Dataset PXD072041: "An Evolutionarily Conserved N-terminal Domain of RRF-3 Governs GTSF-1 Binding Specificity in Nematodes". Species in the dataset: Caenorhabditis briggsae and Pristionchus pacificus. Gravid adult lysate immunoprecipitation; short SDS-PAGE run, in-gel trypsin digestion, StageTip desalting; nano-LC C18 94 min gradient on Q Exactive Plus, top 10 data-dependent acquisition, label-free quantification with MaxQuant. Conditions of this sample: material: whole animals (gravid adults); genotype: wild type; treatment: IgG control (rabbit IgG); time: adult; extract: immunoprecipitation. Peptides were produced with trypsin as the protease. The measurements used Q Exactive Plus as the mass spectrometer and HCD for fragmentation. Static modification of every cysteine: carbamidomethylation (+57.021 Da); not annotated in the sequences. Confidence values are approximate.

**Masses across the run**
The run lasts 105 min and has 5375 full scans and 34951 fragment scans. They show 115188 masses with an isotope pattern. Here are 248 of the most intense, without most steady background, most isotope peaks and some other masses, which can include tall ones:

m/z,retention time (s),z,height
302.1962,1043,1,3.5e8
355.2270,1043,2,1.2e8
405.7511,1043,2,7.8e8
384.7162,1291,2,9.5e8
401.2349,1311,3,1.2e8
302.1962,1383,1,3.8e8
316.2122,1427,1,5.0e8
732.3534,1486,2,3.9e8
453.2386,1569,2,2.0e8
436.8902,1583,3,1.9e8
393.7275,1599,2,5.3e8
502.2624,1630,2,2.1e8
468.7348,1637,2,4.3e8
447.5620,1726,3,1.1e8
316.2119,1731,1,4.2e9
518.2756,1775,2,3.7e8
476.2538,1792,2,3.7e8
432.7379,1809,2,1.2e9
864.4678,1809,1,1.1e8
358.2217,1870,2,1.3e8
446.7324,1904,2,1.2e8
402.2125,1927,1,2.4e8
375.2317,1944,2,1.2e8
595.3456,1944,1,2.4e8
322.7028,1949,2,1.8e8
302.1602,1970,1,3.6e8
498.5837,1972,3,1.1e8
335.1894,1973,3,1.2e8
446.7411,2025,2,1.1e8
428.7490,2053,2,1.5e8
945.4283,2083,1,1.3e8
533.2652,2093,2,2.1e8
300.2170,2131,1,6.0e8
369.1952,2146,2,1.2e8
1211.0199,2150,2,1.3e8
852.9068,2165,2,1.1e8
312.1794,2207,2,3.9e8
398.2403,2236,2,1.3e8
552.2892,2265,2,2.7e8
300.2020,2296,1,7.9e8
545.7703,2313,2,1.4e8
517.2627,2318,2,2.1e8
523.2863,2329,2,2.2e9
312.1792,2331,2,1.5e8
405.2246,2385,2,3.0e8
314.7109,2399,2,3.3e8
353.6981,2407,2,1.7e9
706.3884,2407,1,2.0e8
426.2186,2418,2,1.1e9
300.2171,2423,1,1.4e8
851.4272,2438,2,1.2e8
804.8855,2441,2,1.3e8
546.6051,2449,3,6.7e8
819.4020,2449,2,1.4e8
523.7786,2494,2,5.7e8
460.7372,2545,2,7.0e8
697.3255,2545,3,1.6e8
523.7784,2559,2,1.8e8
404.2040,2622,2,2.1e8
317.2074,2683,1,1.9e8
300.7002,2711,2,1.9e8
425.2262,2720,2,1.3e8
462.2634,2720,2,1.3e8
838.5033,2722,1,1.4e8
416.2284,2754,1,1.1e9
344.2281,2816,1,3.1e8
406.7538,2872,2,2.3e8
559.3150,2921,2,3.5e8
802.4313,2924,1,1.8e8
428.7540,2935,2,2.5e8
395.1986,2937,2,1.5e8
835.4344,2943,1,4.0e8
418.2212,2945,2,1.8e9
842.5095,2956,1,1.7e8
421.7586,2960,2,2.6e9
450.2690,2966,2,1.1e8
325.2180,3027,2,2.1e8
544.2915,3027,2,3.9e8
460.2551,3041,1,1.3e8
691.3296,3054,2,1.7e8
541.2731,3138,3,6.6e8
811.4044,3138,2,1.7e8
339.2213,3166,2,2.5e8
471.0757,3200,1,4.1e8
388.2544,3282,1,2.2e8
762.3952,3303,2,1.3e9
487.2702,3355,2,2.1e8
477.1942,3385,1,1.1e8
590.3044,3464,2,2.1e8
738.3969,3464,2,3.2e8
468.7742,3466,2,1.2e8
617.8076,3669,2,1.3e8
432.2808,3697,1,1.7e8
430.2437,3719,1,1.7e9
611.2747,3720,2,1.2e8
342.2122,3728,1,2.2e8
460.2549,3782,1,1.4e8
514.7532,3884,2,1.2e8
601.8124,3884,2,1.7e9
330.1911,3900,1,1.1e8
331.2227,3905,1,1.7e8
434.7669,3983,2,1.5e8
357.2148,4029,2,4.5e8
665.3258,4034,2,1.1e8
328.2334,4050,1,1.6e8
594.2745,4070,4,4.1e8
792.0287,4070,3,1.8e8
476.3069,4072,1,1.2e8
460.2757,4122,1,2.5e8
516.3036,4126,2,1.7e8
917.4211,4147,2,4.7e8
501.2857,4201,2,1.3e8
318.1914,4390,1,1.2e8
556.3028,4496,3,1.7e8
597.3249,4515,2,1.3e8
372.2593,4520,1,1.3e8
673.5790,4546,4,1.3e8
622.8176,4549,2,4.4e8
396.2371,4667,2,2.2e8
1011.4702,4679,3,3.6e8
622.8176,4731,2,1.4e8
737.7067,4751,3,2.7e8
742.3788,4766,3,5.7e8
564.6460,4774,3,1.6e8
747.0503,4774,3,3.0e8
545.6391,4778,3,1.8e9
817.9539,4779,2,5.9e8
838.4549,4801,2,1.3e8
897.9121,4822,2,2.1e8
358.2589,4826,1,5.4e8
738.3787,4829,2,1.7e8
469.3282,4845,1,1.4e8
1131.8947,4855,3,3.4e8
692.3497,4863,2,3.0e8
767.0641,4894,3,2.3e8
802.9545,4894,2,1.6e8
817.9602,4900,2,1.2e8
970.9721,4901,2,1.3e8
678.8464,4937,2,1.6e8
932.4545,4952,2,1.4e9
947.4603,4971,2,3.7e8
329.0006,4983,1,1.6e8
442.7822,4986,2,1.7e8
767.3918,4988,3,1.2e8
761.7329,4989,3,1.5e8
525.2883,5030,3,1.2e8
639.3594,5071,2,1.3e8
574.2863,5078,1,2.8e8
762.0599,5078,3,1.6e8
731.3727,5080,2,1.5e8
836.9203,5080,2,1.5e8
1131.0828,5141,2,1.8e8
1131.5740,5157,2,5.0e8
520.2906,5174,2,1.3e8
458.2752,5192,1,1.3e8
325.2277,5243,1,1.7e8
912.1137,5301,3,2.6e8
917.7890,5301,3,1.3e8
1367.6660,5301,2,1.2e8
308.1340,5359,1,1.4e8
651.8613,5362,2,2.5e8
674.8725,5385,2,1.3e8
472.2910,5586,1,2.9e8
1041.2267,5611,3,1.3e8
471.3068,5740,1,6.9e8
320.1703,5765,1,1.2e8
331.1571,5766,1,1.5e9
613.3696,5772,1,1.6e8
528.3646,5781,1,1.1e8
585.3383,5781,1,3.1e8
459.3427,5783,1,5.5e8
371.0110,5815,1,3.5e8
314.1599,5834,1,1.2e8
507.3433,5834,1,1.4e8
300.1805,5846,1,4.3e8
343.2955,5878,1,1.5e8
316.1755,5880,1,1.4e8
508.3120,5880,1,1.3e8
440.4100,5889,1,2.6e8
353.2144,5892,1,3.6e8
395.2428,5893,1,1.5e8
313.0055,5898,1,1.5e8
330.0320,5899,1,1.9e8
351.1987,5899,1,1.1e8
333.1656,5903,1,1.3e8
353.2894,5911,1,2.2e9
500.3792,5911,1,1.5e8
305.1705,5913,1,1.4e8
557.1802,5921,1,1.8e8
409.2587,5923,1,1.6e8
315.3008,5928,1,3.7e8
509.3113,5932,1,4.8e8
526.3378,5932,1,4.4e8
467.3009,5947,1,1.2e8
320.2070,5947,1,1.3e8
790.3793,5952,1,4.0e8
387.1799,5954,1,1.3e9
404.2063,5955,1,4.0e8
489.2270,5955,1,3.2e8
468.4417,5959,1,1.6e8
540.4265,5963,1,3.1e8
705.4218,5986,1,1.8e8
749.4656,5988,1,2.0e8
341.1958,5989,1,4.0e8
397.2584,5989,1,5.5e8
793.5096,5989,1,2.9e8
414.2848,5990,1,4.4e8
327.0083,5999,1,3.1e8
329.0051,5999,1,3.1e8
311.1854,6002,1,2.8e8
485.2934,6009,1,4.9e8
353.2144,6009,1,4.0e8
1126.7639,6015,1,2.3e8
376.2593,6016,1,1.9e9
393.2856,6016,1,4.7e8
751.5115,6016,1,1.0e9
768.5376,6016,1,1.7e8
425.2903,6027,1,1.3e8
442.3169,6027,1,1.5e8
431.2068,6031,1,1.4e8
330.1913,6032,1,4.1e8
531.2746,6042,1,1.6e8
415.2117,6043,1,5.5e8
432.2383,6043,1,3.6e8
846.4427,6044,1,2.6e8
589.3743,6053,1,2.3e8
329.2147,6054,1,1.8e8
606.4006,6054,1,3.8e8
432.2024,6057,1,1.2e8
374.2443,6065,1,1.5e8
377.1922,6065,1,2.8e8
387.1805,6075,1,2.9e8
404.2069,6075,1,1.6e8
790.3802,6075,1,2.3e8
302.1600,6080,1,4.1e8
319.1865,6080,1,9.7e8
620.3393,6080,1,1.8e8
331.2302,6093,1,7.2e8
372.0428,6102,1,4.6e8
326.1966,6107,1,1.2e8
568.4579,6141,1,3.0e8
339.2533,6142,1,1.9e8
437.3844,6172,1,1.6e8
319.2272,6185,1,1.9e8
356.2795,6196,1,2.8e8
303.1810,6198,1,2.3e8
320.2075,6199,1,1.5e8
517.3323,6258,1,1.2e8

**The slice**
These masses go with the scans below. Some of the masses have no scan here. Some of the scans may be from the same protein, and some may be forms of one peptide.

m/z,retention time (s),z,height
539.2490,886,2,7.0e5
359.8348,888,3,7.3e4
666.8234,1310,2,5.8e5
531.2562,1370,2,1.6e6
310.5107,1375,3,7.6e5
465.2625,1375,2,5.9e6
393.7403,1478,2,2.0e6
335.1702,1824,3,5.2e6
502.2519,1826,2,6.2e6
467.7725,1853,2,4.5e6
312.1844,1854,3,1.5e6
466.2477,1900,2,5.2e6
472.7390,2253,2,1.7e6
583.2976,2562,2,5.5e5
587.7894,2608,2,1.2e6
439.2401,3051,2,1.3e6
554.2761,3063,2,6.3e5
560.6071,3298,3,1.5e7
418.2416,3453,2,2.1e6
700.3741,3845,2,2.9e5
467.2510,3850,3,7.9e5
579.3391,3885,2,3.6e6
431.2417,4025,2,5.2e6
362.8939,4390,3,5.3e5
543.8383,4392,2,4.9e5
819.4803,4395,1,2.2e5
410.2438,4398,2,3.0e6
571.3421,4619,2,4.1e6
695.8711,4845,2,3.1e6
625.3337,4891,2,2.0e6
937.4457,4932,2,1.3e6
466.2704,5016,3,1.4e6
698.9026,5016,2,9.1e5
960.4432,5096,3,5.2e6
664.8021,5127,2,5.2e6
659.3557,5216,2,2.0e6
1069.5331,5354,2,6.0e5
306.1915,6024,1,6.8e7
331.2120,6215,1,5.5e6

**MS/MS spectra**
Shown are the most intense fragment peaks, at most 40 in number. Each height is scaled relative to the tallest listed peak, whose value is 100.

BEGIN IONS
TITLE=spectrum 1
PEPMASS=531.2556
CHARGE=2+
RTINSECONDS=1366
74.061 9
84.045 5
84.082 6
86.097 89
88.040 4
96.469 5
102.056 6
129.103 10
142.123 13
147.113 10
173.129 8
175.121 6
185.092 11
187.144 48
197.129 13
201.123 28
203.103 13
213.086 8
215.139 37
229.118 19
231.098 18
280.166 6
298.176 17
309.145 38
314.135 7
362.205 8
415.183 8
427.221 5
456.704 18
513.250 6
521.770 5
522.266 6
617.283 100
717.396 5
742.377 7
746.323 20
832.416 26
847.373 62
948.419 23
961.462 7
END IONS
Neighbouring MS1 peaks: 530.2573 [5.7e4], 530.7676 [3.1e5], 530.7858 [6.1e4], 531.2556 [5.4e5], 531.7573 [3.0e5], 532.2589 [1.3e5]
Fragment matches:
74.061: T immonium
84.045: E-H2O immonium
86.097: L/I immonium
102.056: E immonium
175.121: y1
185.092: int(TT-H2O)
187.144: a2
197.129: b2-H2O
203.103: int(TT)
213.086: int(TE-H2O)
215.139: b2
231.098: int(TE)
298.176: b3-H2O
309.145: y5(2+)
415.183: y7-H2O(2+)
427.221: b4-H2O
617.283: y5
746.323: y6
847.373: y7
948.419: y8
Best match: ITTEPNCAR
Confidence: 99%
From: Isocitrate dehydrogenase [NAD] subunit, mitochondrial (WBGene00111219, A0A2A6CZR9, Pristionchus pacificus)

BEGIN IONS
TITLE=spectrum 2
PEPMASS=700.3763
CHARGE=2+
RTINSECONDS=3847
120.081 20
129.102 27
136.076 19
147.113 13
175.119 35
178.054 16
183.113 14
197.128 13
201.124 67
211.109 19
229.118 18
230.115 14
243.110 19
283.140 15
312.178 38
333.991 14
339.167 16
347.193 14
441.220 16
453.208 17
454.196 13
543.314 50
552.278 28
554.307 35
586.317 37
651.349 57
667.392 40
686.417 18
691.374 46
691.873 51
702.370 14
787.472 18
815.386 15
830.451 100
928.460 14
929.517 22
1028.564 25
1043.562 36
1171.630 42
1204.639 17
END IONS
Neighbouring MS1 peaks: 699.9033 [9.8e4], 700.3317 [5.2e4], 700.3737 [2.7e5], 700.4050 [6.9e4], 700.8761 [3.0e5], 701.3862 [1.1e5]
Fragment matches:
136.076: Y immonium
175.119: y1
201.124: a2
211.109: b2-H2O
229.118: b2
243.110: int(GAN)
312.178: y2
339.167: b4-H2O
441.220: y3
453.208: b5-H2O
454.196: b5-NH3
552.278: b6-H2O
554.307: y4
586.317: y10(2+)
667.392: y5
691.374: parent-H2O(2+)
691.873: parent-H2O(2+) iso1
830.451: y6
929.517: y7
1043.562: y8
1171.630: y10
Best match: EVGANVYILEHR
Confidence: 90%
From: Uncharacterized protein (WBGene00106226, A0A8R1YCS1, Pristionchus pacificus)

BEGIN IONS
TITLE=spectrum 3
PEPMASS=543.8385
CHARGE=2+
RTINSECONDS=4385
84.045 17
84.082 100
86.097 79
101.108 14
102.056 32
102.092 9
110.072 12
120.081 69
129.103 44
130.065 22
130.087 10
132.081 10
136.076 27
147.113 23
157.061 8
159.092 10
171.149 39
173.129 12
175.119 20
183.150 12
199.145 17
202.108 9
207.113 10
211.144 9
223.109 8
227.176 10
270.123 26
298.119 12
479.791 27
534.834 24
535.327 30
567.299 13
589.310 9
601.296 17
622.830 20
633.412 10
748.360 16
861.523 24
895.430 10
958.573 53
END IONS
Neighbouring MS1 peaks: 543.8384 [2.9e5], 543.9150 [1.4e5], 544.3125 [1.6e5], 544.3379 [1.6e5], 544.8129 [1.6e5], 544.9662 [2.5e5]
Fragment matches:
84.082: K-NH3 immonium
86.097: L/I immonium
101.108: a1
120.081: F immonium
175.119: y1
479.791: y8(2+)
534.834: parent-H2O(2+)
535.327: parent-NH3(2+)
633.412: y5
861.523: y7
958.573: y8
Best match: KPLDFVIVR
Confidence: 99%
From: Isocitrate dehydrogenase [NAD] subunit, mitochondrial (WBGene00111219, A0A2A6CZR9, Pristionchus pacificus)

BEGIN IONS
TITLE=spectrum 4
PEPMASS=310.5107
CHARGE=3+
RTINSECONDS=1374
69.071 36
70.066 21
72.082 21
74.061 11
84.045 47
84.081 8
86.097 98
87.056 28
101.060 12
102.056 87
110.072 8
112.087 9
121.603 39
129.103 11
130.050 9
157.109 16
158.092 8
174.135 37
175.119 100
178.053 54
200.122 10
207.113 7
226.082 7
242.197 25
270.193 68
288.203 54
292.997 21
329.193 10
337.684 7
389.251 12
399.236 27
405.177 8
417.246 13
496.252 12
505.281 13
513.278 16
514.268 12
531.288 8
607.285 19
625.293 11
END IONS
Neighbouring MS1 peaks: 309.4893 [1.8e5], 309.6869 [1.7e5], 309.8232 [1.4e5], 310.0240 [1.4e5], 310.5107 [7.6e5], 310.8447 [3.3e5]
Fragment matches:
84.045: E-H2O immonium
86.097: L/I immonium
87.056: N immonium
102.056: E immonium
112.087: R-NH3 immonium
157.109: y1-H2O
158.092: y1-NH3
175.119: y1
200.122: b3(2+)
242.197: a2
270.193: b2
288.203: y2
399.236: b3
417.246: y3
496.252: b4-NH3
513.278: b4
514.268: y4-NH3
531.288: y4
625.293: b5-NH3
Best match: RIENELR
Confidence: 98%
From: RNA helicase (WBGene00092157, A0A8R1Y4V8, Pristionchus pacificus)

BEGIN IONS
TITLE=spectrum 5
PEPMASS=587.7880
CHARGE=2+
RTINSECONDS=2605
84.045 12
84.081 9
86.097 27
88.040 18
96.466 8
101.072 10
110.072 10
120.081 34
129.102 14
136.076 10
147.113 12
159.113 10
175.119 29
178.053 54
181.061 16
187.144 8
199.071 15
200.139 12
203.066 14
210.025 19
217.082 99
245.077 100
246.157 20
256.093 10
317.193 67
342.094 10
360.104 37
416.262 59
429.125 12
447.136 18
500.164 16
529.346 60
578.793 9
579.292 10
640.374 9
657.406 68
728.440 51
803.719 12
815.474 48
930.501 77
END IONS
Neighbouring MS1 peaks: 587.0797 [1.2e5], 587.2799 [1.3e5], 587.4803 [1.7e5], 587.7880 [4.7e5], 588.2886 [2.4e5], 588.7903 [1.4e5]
Fragment matches:
84.045: E-H2O immonium
86.097: L/I immonium
88.040: a1
101.072: Q immonium
175.119: y1
203.066: int(DS)
217.082: a2
245.077: b2
246.157: y2
317.193: y3
342.094: b3-H2O
360.104: b3
416.262: y4
429.125: b4-H2O
447.136: b4
500.164: b5-H2O
529.346: y5
640.374: y6-NH3
657.406: y6
728.440: y7
815.474: y8
930.501: y9
Best match: DEDSAQLVAAR
Confidence: 99%
From: Uncharacterized protein (WBGene00106226, A0A8R1YCS1, Pristionchus pacificus)

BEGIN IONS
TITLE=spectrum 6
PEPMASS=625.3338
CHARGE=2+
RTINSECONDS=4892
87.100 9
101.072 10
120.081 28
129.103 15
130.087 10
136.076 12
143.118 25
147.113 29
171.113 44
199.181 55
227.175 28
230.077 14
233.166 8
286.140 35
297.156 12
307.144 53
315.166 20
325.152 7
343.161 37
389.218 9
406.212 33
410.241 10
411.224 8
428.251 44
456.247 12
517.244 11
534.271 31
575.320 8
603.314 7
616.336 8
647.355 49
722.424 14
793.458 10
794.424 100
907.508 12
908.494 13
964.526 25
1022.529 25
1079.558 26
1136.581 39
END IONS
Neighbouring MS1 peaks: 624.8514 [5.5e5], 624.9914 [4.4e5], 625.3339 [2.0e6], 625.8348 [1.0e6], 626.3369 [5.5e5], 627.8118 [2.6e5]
Fragment matches:
101.072: Q immonium
120.081: F immonium
129.103: y1-H2O
130.087: y1-NH3
143.118: a2
147.113: y1
171.113: b2
230.077: int(GDG)
286.140: b3
307.144: y2
315.166: a4
325.152: b4-H2O
343.161: b4
389.218: int(FLQ)
406.212: y3
428.251: a5
456.247: b5
517.244: y4-NH3
534.271: y4
575.320: a6
603.314: b6
647.355: y5
794.424: y6
907.508: y7
964.526: y8
1079.558: y9
1136.581: y10
Best match: LGDGLFLQVCK
Confidence: 99%
From: Isocitrate dehydrogenase [NAD] subunit, mitochondrial (WBGene00111219, A0A2A6CZR9, Pristionchus pacificus)

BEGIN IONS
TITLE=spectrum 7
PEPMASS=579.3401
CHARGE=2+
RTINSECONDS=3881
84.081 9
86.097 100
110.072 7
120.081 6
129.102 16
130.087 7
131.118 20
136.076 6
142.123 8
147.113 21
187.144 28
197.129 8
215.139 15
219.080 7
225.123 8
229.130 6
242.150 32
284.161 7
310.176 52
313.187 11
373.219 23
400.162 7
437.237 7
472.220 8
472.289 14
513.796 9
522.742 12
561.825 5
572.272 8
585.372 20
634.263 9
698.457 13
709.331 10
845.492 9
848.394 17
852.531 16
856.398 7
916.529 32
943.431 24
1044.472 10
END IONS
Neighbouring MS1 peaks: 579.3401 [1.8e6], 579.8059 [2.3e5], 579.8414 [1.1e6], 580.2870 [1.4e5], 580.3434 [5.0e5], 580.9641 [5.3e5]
Fragment matches:
86.097: L/I immonium
197.129: int(VP)
219.080: int(AM[+15.9949])
225.123: b2-NH3
242.150: b2
313.187: b3
373.219: y3
472.289: y4
513.796: y9-H2O(2+)
585.372: y5
698.457: y6
845.492: y7
852.531: y8-CH4SO
916.529: y8
Best match: IQAM[+15.9949]IIVPTR
Confidence: 99%
From: RNA helicase (WBGene00092157, A0A8R1Y4V8, Pristionchus pacificus)

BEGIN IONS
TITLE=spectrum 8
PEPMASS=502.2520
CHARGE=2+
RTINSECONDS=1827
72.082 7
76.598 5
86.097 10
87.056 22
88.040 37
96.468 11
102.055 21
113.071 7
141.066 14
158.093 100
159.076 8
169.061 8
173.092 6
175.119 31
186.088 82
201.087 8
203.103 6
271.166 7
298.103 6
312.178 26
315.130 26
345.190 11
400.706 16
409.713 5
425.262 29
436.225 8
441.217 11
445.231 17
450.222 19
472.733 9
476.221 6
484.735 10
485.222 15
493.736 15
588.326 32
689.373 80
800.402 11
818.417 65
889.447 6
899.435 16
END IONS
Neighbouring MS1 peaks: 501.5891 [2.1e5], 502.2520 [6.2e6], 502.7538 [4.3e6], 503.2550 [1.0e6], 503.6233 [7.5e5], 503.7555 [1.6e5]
Fragment matches:
86.097: L/I immonium
87.056: a1
102.055: E immonium
158.093: a2
169.061: b2-NH3
173.092: int(AE-CO)
175.119: y1
186.088: b2
201.087: int(AE)
298.103: b3-NH3
312.178: y2
315.130: b3
345.190: y5(2+)
400.706: y6-H2O(2+)
409.713: y6(2+)
425.262: y3
436.225: y7-H2O(2+)
445.231: y7(2+)
493.736: parent-NH3(2+)
588.326: y4
689.373: y5
800.402: y6-H2O
818.417: y6
889.447: y7
Best match: NAETYLHR
Confidence: 99%
From: RNA helicase (WBGene00092157, A0A8R1Y4V8, Pristionchus pacificus)

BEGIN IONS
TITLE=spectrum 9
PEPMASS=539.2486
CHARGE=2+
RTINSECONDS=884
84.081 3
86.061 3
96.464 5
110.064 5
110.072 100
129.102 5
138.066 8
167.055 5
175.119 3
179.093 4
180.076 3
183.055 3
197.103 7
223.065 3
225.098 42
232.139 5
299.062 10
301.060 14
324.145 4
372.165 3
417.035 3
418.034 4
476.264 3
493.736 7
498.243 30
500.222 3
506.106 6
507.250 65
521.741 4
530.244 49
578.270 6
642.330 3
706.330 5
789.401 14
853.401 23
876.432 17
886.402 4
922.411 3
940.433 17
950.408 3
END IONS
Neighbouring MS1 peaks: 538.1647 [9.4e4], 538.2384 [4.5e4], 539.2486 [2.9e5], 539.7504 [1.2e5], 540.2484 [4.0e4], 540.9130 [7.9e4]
Fragment matches:
110.072: H immonium
175.119: y1
197.103: a2
225.098: b2
232.139: y2
372.165: b3
500.222: b4
507.250: parent-CH4SO(2+)
530.244: parent-H2O(2+)
578.270: y5
642.330: y6-CH4SO
706.330: y6
789.401: y7-CH4SO
853.401: y7
876.432: y8-CH4SO
922.411: y8-H2O
940.433: y8
Best match: HSFQQAM[+15.9949]GR
Confidence: 99%
From: Isocitrate dehydrogenase [NAD] subunit, mitochondrial (WBGene00111219, A0A2A6CZR9, Pristionchus pacificus)

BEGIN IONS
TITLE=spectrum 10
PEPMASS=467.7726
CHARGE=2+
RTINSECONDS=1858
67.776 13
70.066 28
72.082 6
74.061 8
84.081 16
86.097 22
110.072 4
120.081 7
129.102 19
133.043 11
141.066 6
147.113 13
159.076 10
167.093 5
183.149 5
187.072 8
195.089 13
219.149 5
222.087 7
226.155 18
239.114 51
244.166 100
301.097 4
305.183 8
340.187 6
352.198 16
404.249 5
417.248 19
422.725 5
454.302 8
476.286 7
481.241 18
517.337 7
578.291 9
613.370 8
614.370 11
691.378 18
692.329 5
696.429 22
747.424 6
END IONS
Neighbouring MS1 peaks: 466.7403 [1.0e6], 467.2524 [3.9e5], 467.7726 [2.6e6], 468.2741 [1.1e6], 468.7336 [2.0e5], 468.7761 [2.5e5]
Fragment matches:
70.066: P immonium
74.061: a1
84.081: K-NH3 immonium
86.097: L/I immonium
110.072: H immonium
129.102: y1-H2O
147.113: y1
226.155: y2-H2O
239.114: b2
244.166: y2
340.187: int(IEP)
352.198: b3
417.248: y7(2+)
454.302: y4
481.241: b4
578.291: b5
691.378: b6
696.429: y6
Best match: THIEPIPK
Confidence: 99%
From: RNA helicase (WBGene00092157, A0A8R1Y4V8, Pristionchus pacificus)
Probable second peptide in the scan: ADTEIVTGK (2+, m/z 467.25): b2 187.072, y3 305.183, y4 404.249, y5 517.337, y7 747.424

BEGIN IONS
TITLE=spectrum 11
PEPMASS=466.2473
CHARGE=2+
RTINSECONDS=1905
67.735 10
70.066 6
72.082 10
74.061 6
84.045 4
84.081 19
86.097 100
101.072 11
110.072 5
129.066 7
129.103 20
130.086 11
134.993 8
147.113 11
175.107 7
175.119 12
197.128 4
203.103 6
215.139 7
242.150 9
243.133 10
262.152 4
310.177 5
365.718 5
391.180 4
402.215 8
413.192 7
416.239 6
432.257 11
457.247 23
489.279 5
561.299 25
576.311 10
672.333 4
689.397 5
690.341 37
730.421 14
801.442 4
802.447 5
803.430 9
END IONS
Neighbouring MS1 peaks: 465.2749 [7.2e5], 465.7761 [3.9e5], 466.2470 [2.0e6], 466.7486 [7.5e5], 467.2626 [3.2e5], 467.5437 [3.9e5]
Fragment matches:
84.045: E-H2O immonium
84.081: K-NH3 immonium
86.097: L/I immonium
101.072: a1
129.103: y1-H2O
130.086: y1-NH3
147.113: y1
215.139: int(LE-CO)
242.150: b2
243.133: int(LE)
402.215: y6(2+)
432.257: y3
561.299: y4
672.333: y5-H2O
690.341: y5
803.430: y6
Best match: QLEEERK
Confidence: 80%
Other possibilities: GAIEESAVR 5%

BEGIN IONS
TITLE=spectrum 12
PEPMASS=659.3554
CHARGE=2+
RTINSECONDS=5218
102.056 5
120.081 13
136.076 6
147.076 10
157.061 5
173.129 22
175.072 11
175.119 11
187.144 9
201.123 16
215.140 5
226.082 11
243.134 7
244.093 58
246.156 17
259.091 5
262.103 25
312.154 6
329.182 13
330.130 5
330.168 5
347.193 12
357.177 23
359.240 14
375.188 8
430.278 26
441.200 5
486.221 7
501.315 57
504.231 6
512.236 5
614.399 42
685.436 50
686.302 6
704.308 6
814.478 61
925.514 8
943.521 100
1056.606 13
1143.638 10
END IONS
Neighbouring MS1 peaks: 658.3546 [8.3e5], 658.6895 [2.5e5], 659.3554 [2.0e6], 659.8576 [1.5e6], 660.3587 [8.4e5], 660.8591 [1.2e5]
Fragment matches:
102.056: E immonium
147.076: a2
157.061: b2-H2O
173.129: int(SI-CO)
175.072: b2
175.119: y1
201.123: int(SI)
215.140: int(IE-CO)
243.134: int(IE)
244.093: b3-H2O
246.156: y2
259.091: int(EE)
262.103: b3
312.154: int(SIE-H2O)
330.130: int(EEA)
330.168: int(SIE)
347.193: a4
357.177: b4-H2O
359.240: y3
375.188: b4
430.278: y4
486.221: b5-H2O
501.315: y5
504.231: b5
614.399: y6
685.436: y7
686.302: b7-H2O
704.308: b7
814.478: y8
925.514: y9-H2O
943.521: y9
1056.606: y10
1143.638: y11
Best match: SSSIEEAIAAIAR
Confidence: 99%
From: Isocitrate dehydrogenase [NAD] subunit, mitochondrial (WBGene00111219, A0A2A6CZR9, Pristionchus pacificus)

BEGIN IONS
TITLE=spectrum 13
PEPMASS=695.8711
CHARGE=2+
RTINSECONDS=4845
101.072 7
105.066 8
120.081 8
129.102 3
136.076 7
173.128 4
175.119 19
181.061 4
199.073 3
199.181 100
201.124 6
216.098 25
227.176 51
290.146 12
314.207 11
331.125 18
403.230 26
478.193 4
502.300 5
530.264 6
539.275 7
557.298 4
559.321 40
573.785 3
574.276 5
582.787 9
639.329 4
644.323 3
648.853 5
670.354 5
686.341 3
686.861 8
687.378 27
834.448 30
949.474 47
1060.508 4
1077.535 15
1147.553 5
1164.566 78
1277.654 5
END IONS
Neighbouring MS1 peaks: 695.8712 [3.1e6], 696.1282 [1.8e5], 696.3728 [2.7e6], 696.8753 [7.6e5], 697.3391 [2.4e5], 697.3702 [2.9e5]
Fragment matches:
101.072: Q immonium
120.081: F immonium
173.128: int(LS-CO)
175.119: y1
199.181: a2
201.124: int(LS)
216.098: int(SQ)
227.176: b2
290.146: y2
314.207: b3
331.125: int(SQD)
403.230: y3
478.193: int(SQDF)
502.300: y4
530.264: y9-H2O(2+)
539.275: y9(2+)
557.298: b5
559.321: y5
573.785: y10-H2O(2+)
574.276: y10-NH3(2+)
582.787: y10(2+)
639.329: y11(2+)
670.354: y6-NH3
686.861: parent-H2O(2+)
687.378: y6
834.448: y7
949.474: y8
1060.508: y9-NH3
1077.535: y9
1164.566: y10
1277.654: y11
Best match: LLSQDFQGVLDR
Confidence: 99%
From: RNA helicase (WBGene00092157, A0A8R1Y4V8, Pristionchus pacificus)

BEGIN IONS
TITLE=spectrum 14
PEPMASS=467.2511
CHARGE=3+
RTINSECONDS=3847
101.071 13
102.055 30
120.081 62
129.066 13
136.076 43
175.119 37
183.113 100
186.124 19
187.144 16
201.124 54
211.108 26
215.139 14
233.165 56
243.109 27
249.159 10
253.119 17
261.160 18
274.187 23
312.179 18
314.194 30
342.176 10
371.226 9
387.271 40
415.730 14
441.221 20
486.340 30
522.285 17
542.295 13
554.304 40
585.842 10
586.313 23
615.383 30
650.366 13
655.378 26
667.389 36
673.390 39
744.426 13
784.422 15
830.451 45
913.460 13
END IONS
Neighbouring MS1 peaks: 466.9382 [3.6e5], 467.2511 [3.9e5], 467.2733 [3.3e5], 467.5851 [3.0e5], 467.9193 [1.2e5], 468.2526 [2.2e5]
The same neutral mass as scan 2, in a different charge state and at about the same time. Recurring here: that scan's y1, y2, y3, y4, y5, y6 and y10(2+).
Fragment matches:
102.055: a1
136.076: Y immonium
175.119: y1
201.124: a2
211.108: b2-H2O
243.109: int(GAN)
312.179: y2
342.176: int(VGAN)
415.730: y6(2+)
441.221: y3
522.285: y8(2+)
554.304: y4
586.313: y10(2+)
650.366: y5-NH3
667.389: y5
830.451: y6
Best match: EVGANVYILEHR
Confidence: 99%
From: Uncharacterized protein (WBGene00106226, A0A8R1YCS1, Pristionchus pacificus)

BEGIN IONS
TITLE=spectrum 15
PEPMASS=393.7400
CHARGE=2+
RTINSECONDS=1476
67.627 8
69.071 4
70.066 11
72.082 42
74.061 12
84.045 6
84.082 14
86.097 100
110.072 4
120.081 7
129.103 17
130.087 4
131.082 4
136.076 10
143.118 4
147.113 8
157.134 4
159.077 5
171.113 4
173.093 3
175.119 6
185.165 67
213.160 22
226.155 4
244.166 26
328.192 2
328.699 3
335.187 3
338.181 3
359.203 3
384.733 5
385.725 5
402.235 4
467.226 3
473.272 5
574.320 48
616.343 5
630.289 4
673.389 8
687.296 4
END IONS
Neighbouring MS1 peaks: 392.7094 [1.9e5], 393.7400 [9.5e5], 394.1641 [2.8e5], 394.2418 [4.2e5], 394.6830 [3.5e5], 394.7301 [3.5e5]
Fragment matches:
70.066: P immonium
72.082: V immonium
74.061: T immonium
84.082: K-NH3 immonium
86.097: L/I immonium
129.103: y1-H2O
130.087: y1-NH3
131.082: int(AS-CO)
147.113: y1
159.077: int(AS)
173.093: int(TA)
185.165: a2
213.160: b2
226.155: y2-H2O
244.166: y2
328.192: y7-H2O(2+)
384.733: parent-H2O(2+)
402.235: y4
473.272: y5
574.320: y6
673.389: y7
Best match: IVTASAPK
Confidence: 99%
From: Isocitrate dehydrogenase [NAD] subunit, mitochondrial (WBGene00111219, A0A2A6CZR9, Pristionchus pacificus)

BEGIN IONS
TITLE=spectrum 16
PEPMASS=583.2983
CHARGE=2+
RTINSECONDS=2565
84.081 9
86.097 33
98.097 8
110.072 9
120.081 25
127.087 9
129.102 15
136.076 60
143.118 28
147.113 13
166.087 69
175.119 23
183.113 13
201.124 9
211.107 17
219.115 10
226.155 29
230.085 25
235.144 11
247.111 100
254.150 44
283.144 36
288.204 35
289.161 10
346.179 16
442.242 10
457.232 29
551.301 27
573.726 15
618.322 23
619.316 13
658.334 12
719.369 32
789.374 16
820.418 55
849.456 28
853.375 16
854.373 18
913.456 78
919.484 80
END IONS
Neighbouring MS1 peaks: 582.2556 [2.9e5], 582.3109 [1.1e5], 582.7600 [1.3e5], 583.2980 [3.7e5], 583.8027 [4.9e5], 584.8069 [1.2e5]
Fragment matches:
86.097: L/I immonium
175.119: y1
183.113: b2-CH4SO
219.115: a2
247.111: b2
288.204: y2
346.179: b3
551.301: parent-CH4SO(2+)
618.322: y6
719.369: y7
820.418: y8
919.484: y9
Best match: VM[+15.9949]VTTGGTDLR
Confidence: 99%
From: RNA helicase (WBGene00092157, A0A8R1Y4V8, Pristionchus pacificus)

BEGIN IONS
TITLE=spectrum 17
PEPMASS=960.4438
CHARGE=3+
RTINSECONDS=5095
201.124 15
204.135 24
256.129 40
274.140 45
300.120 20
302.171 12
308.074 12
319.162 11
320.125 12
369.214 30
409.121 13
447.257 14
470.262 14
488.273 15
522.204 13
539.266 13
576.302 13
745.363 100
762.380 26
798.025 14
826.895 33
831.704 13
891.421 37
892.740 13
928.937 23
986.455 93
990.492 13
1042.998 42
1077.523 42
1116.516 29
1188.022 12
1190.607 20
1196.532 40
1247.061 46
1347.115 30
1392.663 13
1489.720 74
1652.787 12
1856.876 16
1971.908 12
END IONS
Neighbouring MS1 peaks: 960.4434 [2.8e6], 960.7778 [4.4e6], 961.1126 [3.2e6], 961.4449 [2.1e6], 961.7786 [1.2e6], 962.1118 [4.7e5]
Fragment matches: no ion series assigned
Best match: no reliable match

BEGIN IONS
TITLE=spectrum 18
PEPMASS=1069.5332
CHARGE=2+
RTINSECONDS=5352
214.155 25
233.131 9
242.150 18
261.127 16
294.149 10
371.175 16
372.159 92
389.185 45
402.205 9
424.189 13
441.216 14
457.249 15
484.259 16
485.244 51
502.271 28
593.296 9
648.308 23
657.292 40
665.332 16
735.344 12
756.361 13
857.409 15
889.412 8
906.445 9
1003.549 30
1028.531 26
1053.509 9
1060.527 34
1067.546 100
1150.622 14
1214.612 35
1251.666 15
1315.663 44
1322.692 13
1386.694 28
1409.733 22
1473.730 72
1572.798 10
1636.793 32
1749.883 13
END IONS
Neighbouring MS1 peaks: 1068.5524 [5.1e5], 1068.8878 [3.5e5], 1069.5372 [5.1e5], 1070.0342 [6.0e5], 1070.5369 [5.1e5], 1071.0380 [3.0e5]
Fragment matches:
214.155: a2
233.131: int(IM[+15.9949]-CO)
242.150: b2
261.127: int(IM[+15.9949])
294.149: y2
371.175: b3-H2O
372.159: b3-NH3
389.185: b3
424.189: y3-NH3
441.216: y3
484.259: b4-H2O
485.244: b4-NH3
502.271: b4
593.296: y5-CH4SO
648.308: b5-NH3
657.292: y5
665.332: b5
735.344: b6-NH3
756.361: y6
857.409: y7
906.445: b8-H2O
1003.549: y9-CH4SO
1053.509: b9-H2O
1060.527: parent-H2O(2+)
1067.546: y9
1150.622: y10-CH4SO
1214.612: y10
1251.666: y11-CH4SO
1315.663: y11
1322.692: y12-CH4SO
1386.694: y12
1409.733: y13-CH4SO
1473.730: y13
1572.798: y14-CH4SO
1636.793: y14
1749.883: y15
Best match: QIM[+15.9949]LYSATFPLTVSEFM[+15.9949]K
Confidence: 99%
From: RNA helicase (WBGene00092157, A0A8R1Y4V8, Pristionchus pacificus)

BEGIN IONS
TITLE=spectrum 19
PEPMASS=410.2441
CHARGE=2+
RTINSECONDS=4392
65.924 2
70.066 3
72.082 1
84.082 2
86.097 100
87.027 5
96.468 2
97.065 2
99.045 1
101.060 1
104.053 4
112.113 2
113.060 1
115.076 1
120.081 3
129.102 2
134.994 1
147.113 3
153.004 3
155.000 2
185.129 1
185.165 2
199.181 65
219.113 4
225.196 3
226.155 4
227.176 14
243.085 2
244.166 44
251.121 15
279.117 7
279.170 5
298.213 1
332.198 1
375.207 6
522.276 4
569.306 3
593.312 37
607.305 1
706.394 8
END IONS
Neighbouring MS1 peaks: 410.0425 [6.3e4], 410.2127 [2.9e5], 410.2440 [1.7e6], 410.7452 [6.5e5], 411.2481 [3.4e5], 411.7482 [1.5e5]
Fragment matches:
70.066: P immonium
84.082: K-NH3 immonium
86.097: L/I immonium
104.053: M immonium
120.081: F immonium
129.102: y1-H2O
147.113: y1
185.129: int(IA)
199.181: a2
219.113: int(AF)
226.155: y2-H2O
227.176: b2
244.166: y2
251.121: int(FM-CO)
279.117: int(FM)
298.213: b3
332.198: int(IAF)
375.207: y3
522.276: y4
593.312: y5
706.394: y6
Best match: LIAFMPK
Confidence: 99%
From: RNA helicase (WBGene00092157, A0A8R1Y4V8, Pristionchus pacificus)

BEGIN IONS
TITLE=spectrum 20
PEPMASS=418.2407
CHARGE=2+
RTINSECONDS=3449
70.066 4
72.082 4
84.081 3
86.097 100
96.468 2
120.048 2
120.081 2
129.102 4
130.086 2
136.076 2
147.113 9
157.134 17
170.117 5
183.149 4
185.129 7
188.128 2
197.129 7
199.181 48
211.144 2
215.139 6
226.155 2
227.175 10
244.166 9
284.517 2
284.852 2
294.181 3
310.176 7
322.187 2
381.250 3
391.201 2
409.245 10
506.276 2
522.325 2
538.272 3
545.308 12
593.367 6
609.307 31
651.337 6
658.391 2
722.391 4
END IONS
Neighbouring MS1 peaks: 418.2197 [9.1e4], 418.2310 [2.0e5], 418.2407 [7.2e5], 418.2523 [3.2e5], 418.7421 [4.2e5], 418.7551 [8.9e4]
Compared with scan 19, this peptide measures about 15.99 Da heavier. Shared peaks include scan 19's b2, y1 and y2. Moved by the same mass: that scan's y3 to 391.201, y4 to 538.272, y5 to 609.307, y6 to 722.391.
Fragment matches:
70.066: P immonium
84.081: K-NH3 immonium
86.097: L/I immonium
120.081: F immonium
129.102: y1-H2O
130.086: y1-NH3
147.113: y1
157.134: int(IA-CO)
185.129: int(IA)
199.181: a2
226.155: y2-H2O
227.175: b2
244.166: y2
391.201: y3
538.272: y4
545.308: y5-CH4SO
609.307: y5
658.391: y6-CH4SO
722.391: y6
Best match: LIAFM[+15.9949]PK
Confidence: 99%
From: RNA helicase (WBGene00092157, A0A8R1Y4V8, Pristionchus pacificus)

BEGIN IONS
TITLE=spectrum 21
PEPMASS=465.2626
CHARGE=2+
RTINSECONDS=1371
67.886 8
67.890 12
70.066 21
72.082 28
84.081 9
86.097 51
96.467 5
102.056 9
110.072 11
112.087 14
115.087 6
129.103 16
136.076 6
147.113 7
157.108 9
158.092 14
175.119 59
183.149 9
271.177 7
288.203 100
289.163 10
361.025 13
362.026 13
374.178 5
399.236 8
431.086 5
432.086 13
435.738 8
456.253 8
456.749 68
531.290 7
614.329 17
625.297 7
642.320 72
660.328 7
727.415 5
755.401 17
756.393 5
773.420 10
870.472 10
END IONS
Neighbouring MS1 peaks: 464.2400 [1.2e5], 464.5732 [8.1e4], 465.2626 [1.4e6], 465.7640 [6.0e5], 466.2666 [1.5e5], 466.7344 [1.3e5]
The same neutral mass as scan 4, at another charge and at about the same time. Shared peaks include that scan's b3, y1, y2 and y4.
Fragment matches:
86.097: L/I immonium
102.056: E immonium
112.087: R-NH3 immonium
157.108: y1-H2O
158.092: y1-NH3
175.119: y1
271.177: y2-NH3
288.203: y2
399.236: b3
456.253: parent-H2O(2+)
456.749: parent-NH3(2+)
531.290: y4
614.329: a5
625.297: b5-NH3
642.320: b5
660.328: y5
727.415: a6
755.401: b6
756.393: y6-NH3
773.420: y6
Best match: RIENELR
Confidence: 99%
From: RNA helicase (WBGene00092157, A0A8R1Y4V8, Pristionchus pacificus)

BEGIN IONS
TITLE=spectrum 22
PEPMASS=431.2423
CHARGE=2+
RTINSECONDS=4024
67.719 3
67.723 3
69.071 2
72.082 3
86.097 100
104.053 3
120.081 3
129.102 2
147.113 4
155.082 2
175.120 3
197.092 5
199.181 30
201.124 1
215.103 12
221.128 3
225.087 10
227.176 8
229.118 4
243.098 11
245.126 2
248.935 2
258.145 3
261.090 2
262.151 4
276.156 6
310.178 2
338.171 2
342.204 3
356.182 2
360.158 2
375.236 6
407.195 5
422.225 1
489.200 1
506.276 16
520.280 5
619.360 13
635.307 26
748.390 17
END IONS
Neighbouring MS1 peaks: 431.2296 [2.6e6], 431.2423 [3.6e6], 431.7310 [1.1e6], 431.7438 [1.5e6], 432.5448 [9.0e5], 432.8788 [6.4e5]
Fragment matches:
86.097: L/I immonium
104.053: M immonium
129.102: y1-H2O
147.113: y1
199.181: a2
201.124: int(LD-CO)
227.176: b2
229.118: int(LD)
258.145: y2-H2O
261.090: int(ME)
276.156: y2
342.204: b3
360.158: int(DLM)
407.195: y3
489.200: int(DLME)
520.280: y4
635.307: y5
748.390: y6
Best match: ILDLMEK
Confidence: 98%
From: RNA helicase (WBGene00092157, A0A8R1Y4V8, Pristionchus pacificus)

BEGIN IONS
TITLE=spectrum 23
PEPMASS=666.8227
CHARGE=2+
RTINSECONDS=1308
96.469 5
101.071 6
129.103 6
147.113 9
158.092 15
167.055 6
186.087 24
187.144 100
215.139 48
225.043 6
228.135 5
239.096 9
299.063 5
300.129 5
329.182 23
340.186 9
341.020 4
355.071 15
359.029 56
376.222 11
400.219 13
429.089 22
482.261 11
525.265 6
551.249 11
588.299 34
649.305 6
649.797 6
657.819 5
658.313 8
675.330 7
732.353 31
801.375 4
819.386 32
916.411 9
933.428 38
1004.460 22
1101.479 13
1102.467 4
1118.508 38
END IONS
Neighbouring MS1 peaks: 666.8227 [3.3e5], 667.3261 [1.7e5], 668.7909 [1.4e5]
Fragment matches:
101.071: Q immonium
129.103: y1-H2O
147.113: y1
158.092: int(NA-CO)
186.087: int(NA)
187.144: a2
215.139: b2
228.135: int(LN)
300.129: int(NAN)
329.182: b3
376.222: y3
400.219: b4
551.249: y11-NH3(2+)
588.299: y5
657.819: parent-H2O(2+)
658.313: b7
675.330: y6
732.353: y7
801.375: y8-H2O
819.386: y8
933.428: y9
1004.460: y10
1101.479: y11-NH3
1118.508: y11
Best match: TLNANSGSPDTQK
Confidence: 99%
From: Uncharacterized protein (WBGene00106226, A0A8R1YCS1, Pristionchus pacificus)

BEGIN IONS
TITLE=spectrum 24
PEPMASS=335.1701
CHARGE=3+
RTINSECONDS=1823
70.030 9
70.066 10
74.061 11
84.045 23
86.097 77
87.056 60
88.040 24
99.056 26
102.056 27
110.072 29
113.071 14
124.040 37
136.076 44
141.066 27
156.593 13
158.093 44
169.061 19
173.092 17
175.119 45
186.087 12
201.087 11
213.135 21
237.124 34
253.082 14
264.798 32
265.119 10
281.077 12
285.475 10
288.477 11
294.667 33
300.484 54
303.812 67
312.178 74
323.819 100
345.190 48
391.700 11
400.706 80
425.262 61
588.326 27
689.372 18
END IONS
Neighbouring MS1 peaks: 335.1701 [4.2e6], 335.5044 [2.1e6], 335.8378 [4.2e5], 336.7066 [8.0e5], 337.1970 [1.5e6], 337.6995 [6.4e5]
The same neutral mass as scan 8, in a different charge state and at about the same time. Shared peaks include scan 8's b2, y1, y2, y3, y4, y5 and y5(2+).
Fragment matches:
74.061: T immonium
84.045: E-H2O immonium
86.097: L/I immonium
87.056: a1
102.056: E immonium
110.072: H immonium
136.076: Y immonium
156.593: y2(2+)
158.093: a2
169.061: b2-NH3
173.092: int(AE-CO)
175.119: y1
186.087: b2
201.087: int(AE)
213.135: y3(2+)
237.124: int(TY-CO)
265.119: int(TY)
294.667: y4(2+)
312.178: y2
345.190: y5(2+)
400.706: y6-H2O(2+)
425.262: y3
588.326: y4
689.372: y5
Best match: NAETYLHR
Confidence: 99%
From: RNA helicase (WBGene00092157, A0A8R1Y4V8, Pristionchus pacificus)

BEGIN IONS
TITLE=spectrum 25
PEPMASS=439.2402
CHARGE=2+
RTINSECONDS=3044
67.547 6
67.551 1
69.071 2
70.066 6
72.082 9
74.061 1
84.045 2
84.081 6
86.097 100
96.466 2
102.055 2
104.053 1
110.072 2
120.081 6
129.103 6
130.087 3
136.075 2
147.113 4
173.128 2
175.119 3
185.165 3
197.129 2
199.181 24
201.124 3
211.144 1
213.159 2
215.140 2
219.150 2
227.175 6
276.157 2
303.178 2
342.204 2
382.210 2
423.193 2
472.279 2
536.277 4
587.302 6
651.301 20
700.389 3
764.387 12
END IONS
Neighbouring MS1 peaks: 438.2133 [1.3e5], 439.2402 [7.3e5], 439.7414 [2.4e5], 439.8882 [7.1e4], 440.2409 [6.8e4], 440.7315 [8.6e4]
Relative to scan 22, the neutral mass is about 16.00 Da heavier. The peaks in common include that scan's b2, b3, y1 and y2. Moved by the same mass: that scan's y3 to 423.193, y4 to 536.277, y5 to 651.301, y6 to 764.387.
Fragment matches:
84.045: E-H2O immonium
84.081: K-NH3 immonium
86.097: L/I immonium
102.055: E immonium
104.053: M immonium
129.103: y1-H2O
130.087: y1-NH3
147.113: y1
199.181: a2
227.175: b2
276.157: y2
342.204: b3
423.193: y3
472.279: y4-CH4SO
536.277: y4
587.302: y5-CH4SO
651.301: y5
700.389: y6-CH4SO
764.387: y6
Best match: ILDLM[+15.9949]EK
Confidence: 99%
From: RNA helicase (WBGene00092157, A0A8R1Y4V8, Pristionchus pacificus)

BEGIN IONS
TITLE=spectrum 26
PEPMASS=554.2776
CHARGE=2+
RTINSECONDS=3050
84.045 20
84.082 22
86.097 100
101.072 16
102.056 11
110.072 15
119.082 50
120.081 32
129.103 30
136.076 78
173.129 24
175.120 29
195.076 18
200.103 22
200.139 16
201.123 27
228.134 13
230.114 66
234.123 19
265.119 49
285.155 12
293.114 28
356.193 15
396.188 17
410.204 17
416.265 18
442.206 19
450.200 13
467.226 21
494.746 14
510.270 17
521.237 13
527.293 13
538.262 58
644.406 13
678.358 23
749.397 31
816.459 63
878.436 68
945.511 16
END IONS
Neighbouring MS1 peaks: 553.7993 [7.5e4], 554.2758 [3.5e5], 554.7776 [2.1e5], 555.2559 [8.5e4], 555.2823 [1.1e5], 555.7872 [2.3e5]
Fragment matches:
84.045: E-H2O immonium
86.097: L/I immonium
101.072: Q immonium
102.056: E immonium
120.081: F immonium
175.120: y1
230.114: b2
416.265: y3
494.746: y8-H2O(2+)
678.358: y5
749.397: y6
878.436: y7
Best match: TQEAFDQLR
Confidence: 99%
From: Uncharacterized protein (WBGene00106226, A0A8R1YCS1, Pristionchus pacificus)

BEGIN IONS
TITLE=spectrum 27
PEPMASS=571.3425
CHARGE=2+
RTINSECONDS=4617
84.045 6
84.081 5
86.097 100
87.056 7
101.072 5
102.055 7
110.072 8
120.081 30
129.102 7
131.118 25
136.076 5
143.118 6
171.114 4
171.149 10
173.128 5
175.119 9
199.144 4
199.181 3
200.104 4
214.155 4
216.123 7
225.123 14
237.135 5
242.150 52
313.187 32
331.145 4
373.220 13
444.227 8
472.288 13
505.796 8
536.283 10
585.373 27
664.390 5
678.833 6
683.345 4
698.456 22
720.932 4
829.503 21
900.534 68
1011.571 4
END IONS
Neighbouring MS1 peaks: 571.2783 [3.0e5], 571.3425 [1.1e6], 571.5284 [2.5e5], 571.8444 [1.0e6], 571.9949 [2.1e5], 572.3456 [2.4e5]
Compared with scan 7, the neutral mass is about 16.00 Da lighter. Recurring here: scan 7's b2, b3, y3, y4, y5 and y6. Shifted by that mass: that scan's y7 to 829.503, y8 to 900.534.
Fragment matches:
84.045: Q-NH3 immonium
86.097: L/I immonium
101.072: Q immonium
175.119: y1
200.104: int(QA)
214.155: a2
225.123: b2-NH3
242.150: b2
313.187: b3
331.145: int(QAM)
373.220: y3
444.227: b4
472.288: y4
505.796: y9-H2O(2+)
585.373: y5
698.456: y6
829.503: y7
900.534: y8
1011.571: y9-NH3
Best match: IQAMIIVPTR
Confidence: 99%
From: RNA helicase (WBGene00092157, A0A8R1Y4V8, Pristionchus pacificus)

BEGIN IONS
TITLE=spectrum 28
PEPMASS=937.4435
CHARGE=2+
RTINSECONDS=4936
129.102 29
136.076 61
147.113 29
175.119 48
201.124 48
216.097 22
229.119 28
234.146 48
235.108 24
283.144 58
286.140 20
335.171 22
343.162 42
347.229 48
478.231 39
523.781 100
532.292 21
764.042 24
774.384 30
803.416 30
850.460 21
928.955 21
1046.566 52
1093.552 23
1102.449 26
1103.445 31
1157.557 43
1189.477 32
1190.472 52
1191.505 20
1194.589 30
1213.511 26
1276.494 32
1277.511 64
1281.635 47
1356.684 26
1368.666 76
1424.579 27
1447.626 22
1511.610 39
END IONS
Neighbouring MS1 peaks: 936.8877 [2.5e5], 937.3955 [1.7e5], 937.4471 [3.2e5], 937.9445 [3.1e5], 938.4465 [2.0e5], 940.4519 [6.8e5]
Fragment matches:
129.102: y1-H2O
136.076: Y immonium
147.113: y1
201.124: a2
229.119: b2
234.146: y2
286.140: b3
343.162: b4
347.229: y3
850.460: y8
1093.552: y10
1281.635: y12
1368.666: y13
Best match: DLGGYSSTNEFADAVISK
Confidence: 99%
From: Isocitrate dehydrogenase [NAD] subunit, mitochondrial (WBGene00111219, A0A2A6CZR9, Pristionchus pacificus)

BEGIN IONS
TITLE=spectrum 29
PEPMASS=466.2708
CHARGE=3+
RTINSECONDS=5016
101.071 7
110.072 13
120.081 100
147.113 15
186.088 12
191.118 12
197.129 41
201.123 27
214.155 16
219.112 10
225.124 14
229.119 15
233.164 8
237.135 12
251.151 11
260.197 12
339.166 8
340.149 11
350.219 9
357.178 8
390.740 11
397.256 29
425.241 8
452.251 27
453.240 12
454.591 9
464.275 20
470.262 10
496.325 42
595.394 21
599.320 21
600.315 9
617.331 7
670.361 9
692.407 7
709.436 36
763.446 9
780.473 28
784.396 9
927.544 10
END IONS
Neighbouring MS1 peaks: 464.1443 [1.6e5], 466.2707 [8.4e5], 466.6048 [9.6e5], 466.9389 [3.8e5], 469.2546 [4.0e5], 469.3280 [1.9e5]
Fragment matches:
101.071: a1
110.072: H immonium
120.081: F immonium
147.113: y1
186.088: int(AN)
191.118: int(FA-CO)
201.123: int(LD-CO)
214.155: a2
219.112: int(FA)
225.124: b2-NH3
229.119: int(LD)
237.135: int(VH)
251.151: int(HI)
260.197: y2
339.166: b3-H2O
340.149: b3-NH3
350.219: int(VHI)
357.178: b3
390.740: y7(2+)
397.256: y3
452.251: b4-H2O
464.275: y8(2+)
470.262: b4
496.325: y4
595.394: y5
599.320: b5-H2O
617.331: b5
670.361: b6-H2O
692.407: y6-NH3
709.436: y6
763.446: y7-NH3
780.473: y7
784.396: b7-H2O
927.544: y8
Best match: QLDLFANVVHIK
Confidence: 99%
From: Isocitrate dehydrogenase [NAD] subunit, mitochondrial (WBGene00111219, A0A2A6CZR9, Pristionchus pacificus)

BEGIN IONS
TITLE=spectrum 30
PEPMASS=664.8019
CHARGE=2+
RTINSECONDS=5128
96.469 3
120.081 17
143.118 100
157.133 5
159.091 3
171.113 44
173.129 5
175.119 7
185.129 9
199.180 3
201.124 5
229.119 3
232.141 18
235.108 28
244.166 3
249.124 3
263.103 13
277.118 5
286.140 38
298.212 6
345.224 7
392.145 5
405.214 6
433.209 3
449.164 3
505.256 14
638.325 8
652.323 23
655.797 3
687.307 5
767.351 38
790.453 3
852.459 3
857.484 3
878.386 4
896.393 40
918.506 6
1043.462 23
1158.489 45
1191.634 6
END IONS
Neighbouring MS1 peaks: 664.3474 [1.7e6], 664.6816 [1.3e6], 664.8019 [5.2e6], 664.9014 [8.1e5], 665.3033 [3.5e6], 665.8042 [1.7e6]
Fragment matches:
120.081: F immonium
143.118: a2
171.113: b2
175.119: y1
229.119: int(ID)
232.141: y2
235.108: int(DF-CO)
249.124: int(FE-CO)
263.103: int(DF)
277.118: int(FE)
286.140: b3
345.224: y3
392.145: int(DFE)
405.214: a4
433.209: b4
505.256: y4
652.323: y5
655.797: parent-H2O(2+)
767.351: y6
878.386: y7-H2O
896.393: y7
1043.462: y8
1158.489: y9
Best match: GIDFEDFCLGR
Confidence: 99%
From: RNA helicase (WBGene00092157, A0A8R1Y4V8, Pristionchus pacificus)
Probable second peptide in the scan: ISADYHLPLETITQFSR (3+, m/z 664.35): b2 201.124, y5 638.325, b6 687.307, y7 852.459, y10 1191.634

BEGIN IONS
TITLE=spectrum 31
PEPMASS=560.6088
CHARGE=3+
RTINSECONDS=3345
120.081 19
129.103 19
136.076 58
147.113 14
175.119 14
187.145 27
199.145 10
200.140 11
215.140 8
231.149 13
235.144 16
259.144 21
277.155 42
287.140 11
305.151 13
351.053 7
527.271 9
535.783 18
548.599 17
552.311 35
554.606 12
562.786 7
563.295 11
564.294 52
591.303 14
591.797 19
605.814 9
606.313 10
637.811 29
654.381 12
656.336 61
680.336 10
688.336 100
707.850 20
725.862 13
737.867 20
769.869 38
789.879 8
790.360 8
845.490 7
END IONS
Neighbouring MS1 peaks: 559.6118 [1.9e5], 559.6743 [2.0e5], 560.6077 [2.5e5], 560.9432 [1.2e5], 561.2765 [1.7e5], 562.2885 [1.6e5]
Fragment matches: no ion series assigned
Best match: none found

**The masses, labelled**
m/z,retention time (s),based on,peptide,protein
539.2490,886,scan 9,HSFQQAM[+15.9949]GR,"Isocitrate dehydrogenase [NAD] subunit, mitochondrial (A0A2A6CZR9)"
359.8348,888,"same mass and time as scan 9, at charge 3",HSFQQAM[+15.9949]GR,"Isocitrate dehydrogenase [NAD] subunit, mitochondrial (A0A2A6CZR9)"
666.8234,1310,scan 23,TLNANSGSPDTQK,Uncharacterized protein (A0A8R1YCS1)
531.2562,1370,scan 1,ITTEPNCAR,"Isocitrate dehydrogenase [NAD] subunit, mitochondrial (A0A2A6CZR9)"
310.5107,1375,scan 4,RIENELR,RNA helicase (A0A8R1Y4V8)
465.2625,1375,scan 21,RIENELR,RNA helicase (A0A8R1Y4V8)
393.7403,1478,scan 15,IVTASAPK,"Isocitrate dehydrogenase [NAD] subunit, mitochondrial (A0A2A6CZR9)"
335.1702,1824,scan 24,NAETYLHR,RNA helicase (A0A8R1Y4V8)
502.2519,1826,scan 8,NAETYLHR,RNA helicase (A0A8R1Y4V8)
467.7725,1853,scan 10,THIEPIPK,RNA helicase (A0A8R1Y4V8)
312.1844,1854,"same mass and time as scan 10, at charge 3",THIEPIPK,RNA helicase (A0A8R1Y4V8)
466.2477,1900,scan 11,QLEEERK (uncertain),-
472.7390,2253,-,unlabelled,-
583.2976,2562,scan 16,VM[+15.9949]VTTGGTDLR,RNA helicase (A0A8R1Y4V8)
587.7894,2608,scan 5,DEDSAQLVAAR,Uncharacterized protein (A0A8R1YCS1)
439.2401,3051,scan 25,ILDLM[+15.9949]EK,RNA helicase (A0A8R1Y4V8)
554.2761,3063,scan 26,TQEAFDQLR,Uncharacterized protein (A0A8R1YCS1)
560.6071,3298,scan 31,unlabelled,-
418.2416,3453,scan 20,LIAFM[+15.9949]PK,RNA helicase (A0A8R1Y4V8)
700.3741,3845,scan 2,EVGANVYILEHR,Uncharacterized protein (A0A8R1YCS1)
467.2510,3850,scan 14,EVGANVYILEHR,Uncharacterized protein (A0A8R1YCS1)
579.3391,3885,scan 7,IQAM[+15.9949]IIVPTR,RNA helicase (A0A8R1Y4V8)
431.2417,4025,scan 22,ILDLMEK,RNA helicase (A0A8R1Y4V8)
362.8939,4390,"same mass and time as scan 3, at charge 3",KPLDFVIVR,"Isocitrate dehydrogenase [NAD] subunit, mitochondrial (A0A2A6CZR9)"
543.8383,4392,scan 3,KPLDFVIVR,"Isocitrate dehydrogenase [NAD] subunit, mitochondrial (A0A2A6CZR9)"
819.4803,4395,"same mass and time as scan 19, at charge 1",LIAFMPK,RNA helicase (A0A8R1Y4V8)
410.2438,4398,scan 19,LIAFMPK,RNA helicase (A0A8R1Y4V8)
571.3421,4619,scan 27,IQAMIIVPTR,RNA helicase (A0A8R1Y4V8)
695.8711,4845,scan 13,LLSQDFQGVLDR,RNA helicase (A0A8R1Y4V8)
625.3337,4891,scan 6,LGDGLFLQVCK,"Isocitrate dehydrogenase [NAD] subunit, mitochondrial (A0A2A6CZR9)"
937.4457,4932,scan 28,DLGGYSSTNEFADAVISK,"Isocitrate dehydrogenase [NAD] subunit, mitochondrial (A0A2A6CZR9)"
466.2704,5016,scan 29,QLDLFANVVHIK,"Isocitrate dehydrogenase [NAD] subunit, mitochondrial (A0A2A6CZR9)"
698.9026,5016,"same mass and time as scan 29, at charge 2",QLDLFANVVHIK,"Isocitrate dehydrogenase [NAD] subunit, mitochondrial (A0A2A6CZR9)"
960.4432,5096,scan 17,unlabelled,-
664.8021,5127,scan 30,GIDFEDFCLGR,RNA helicase (A0A8R1Y4V8)
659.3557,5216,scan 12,SSSIEEAIAAIAR,"Isocitrate dehydrogenase [NAD] subunit, mitochondrial (A0A2A6CZR9)"
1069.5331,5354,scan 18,QIM[+15.9949]LYSATFPLTVSEFM[+15.9949]K,RNA helicase (A0A8R1Y4V8)
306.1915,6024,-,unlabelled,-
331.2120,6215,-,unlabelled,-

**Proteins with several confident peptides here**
- Scans 1, 3, 6, 9, 12, 15, 28 and 29: 8 peptides of Isocitrate dehydrogenase [NAD] subunit, mitochondrial (WBGene00111219, A0A2A6CZR9, Pristionchus pacificus). These scans cover residues 249-256, 307-319, 351-362, 373-381, 405-413, 441-451, 526-534 and 579-596 of its 599 residues.
- Scans 2, 5, 14, 23 and 26: 4 peptides of Uncharacterized protein (WBGene00106226, A0A8R1YCS1, Pristionchus pacificus). These scans cover residues 194-206, 692-703, 805-813 and 1056-1066 of its 1122 residues.
- Scans 4, 7, 8, 10, 13, 16, 18, 19, 20, 21, 22, 24, 25, 27 and 30: 10 peptides of RNA helicase (WBGene00092157, A0A8R1Y4V8, Pristionchus pacificus). These scans cover residues 35-45, 105-114, 135-145, 165-171, 190-208, 211-228, 353-360 and 387-401 of its 433 residues.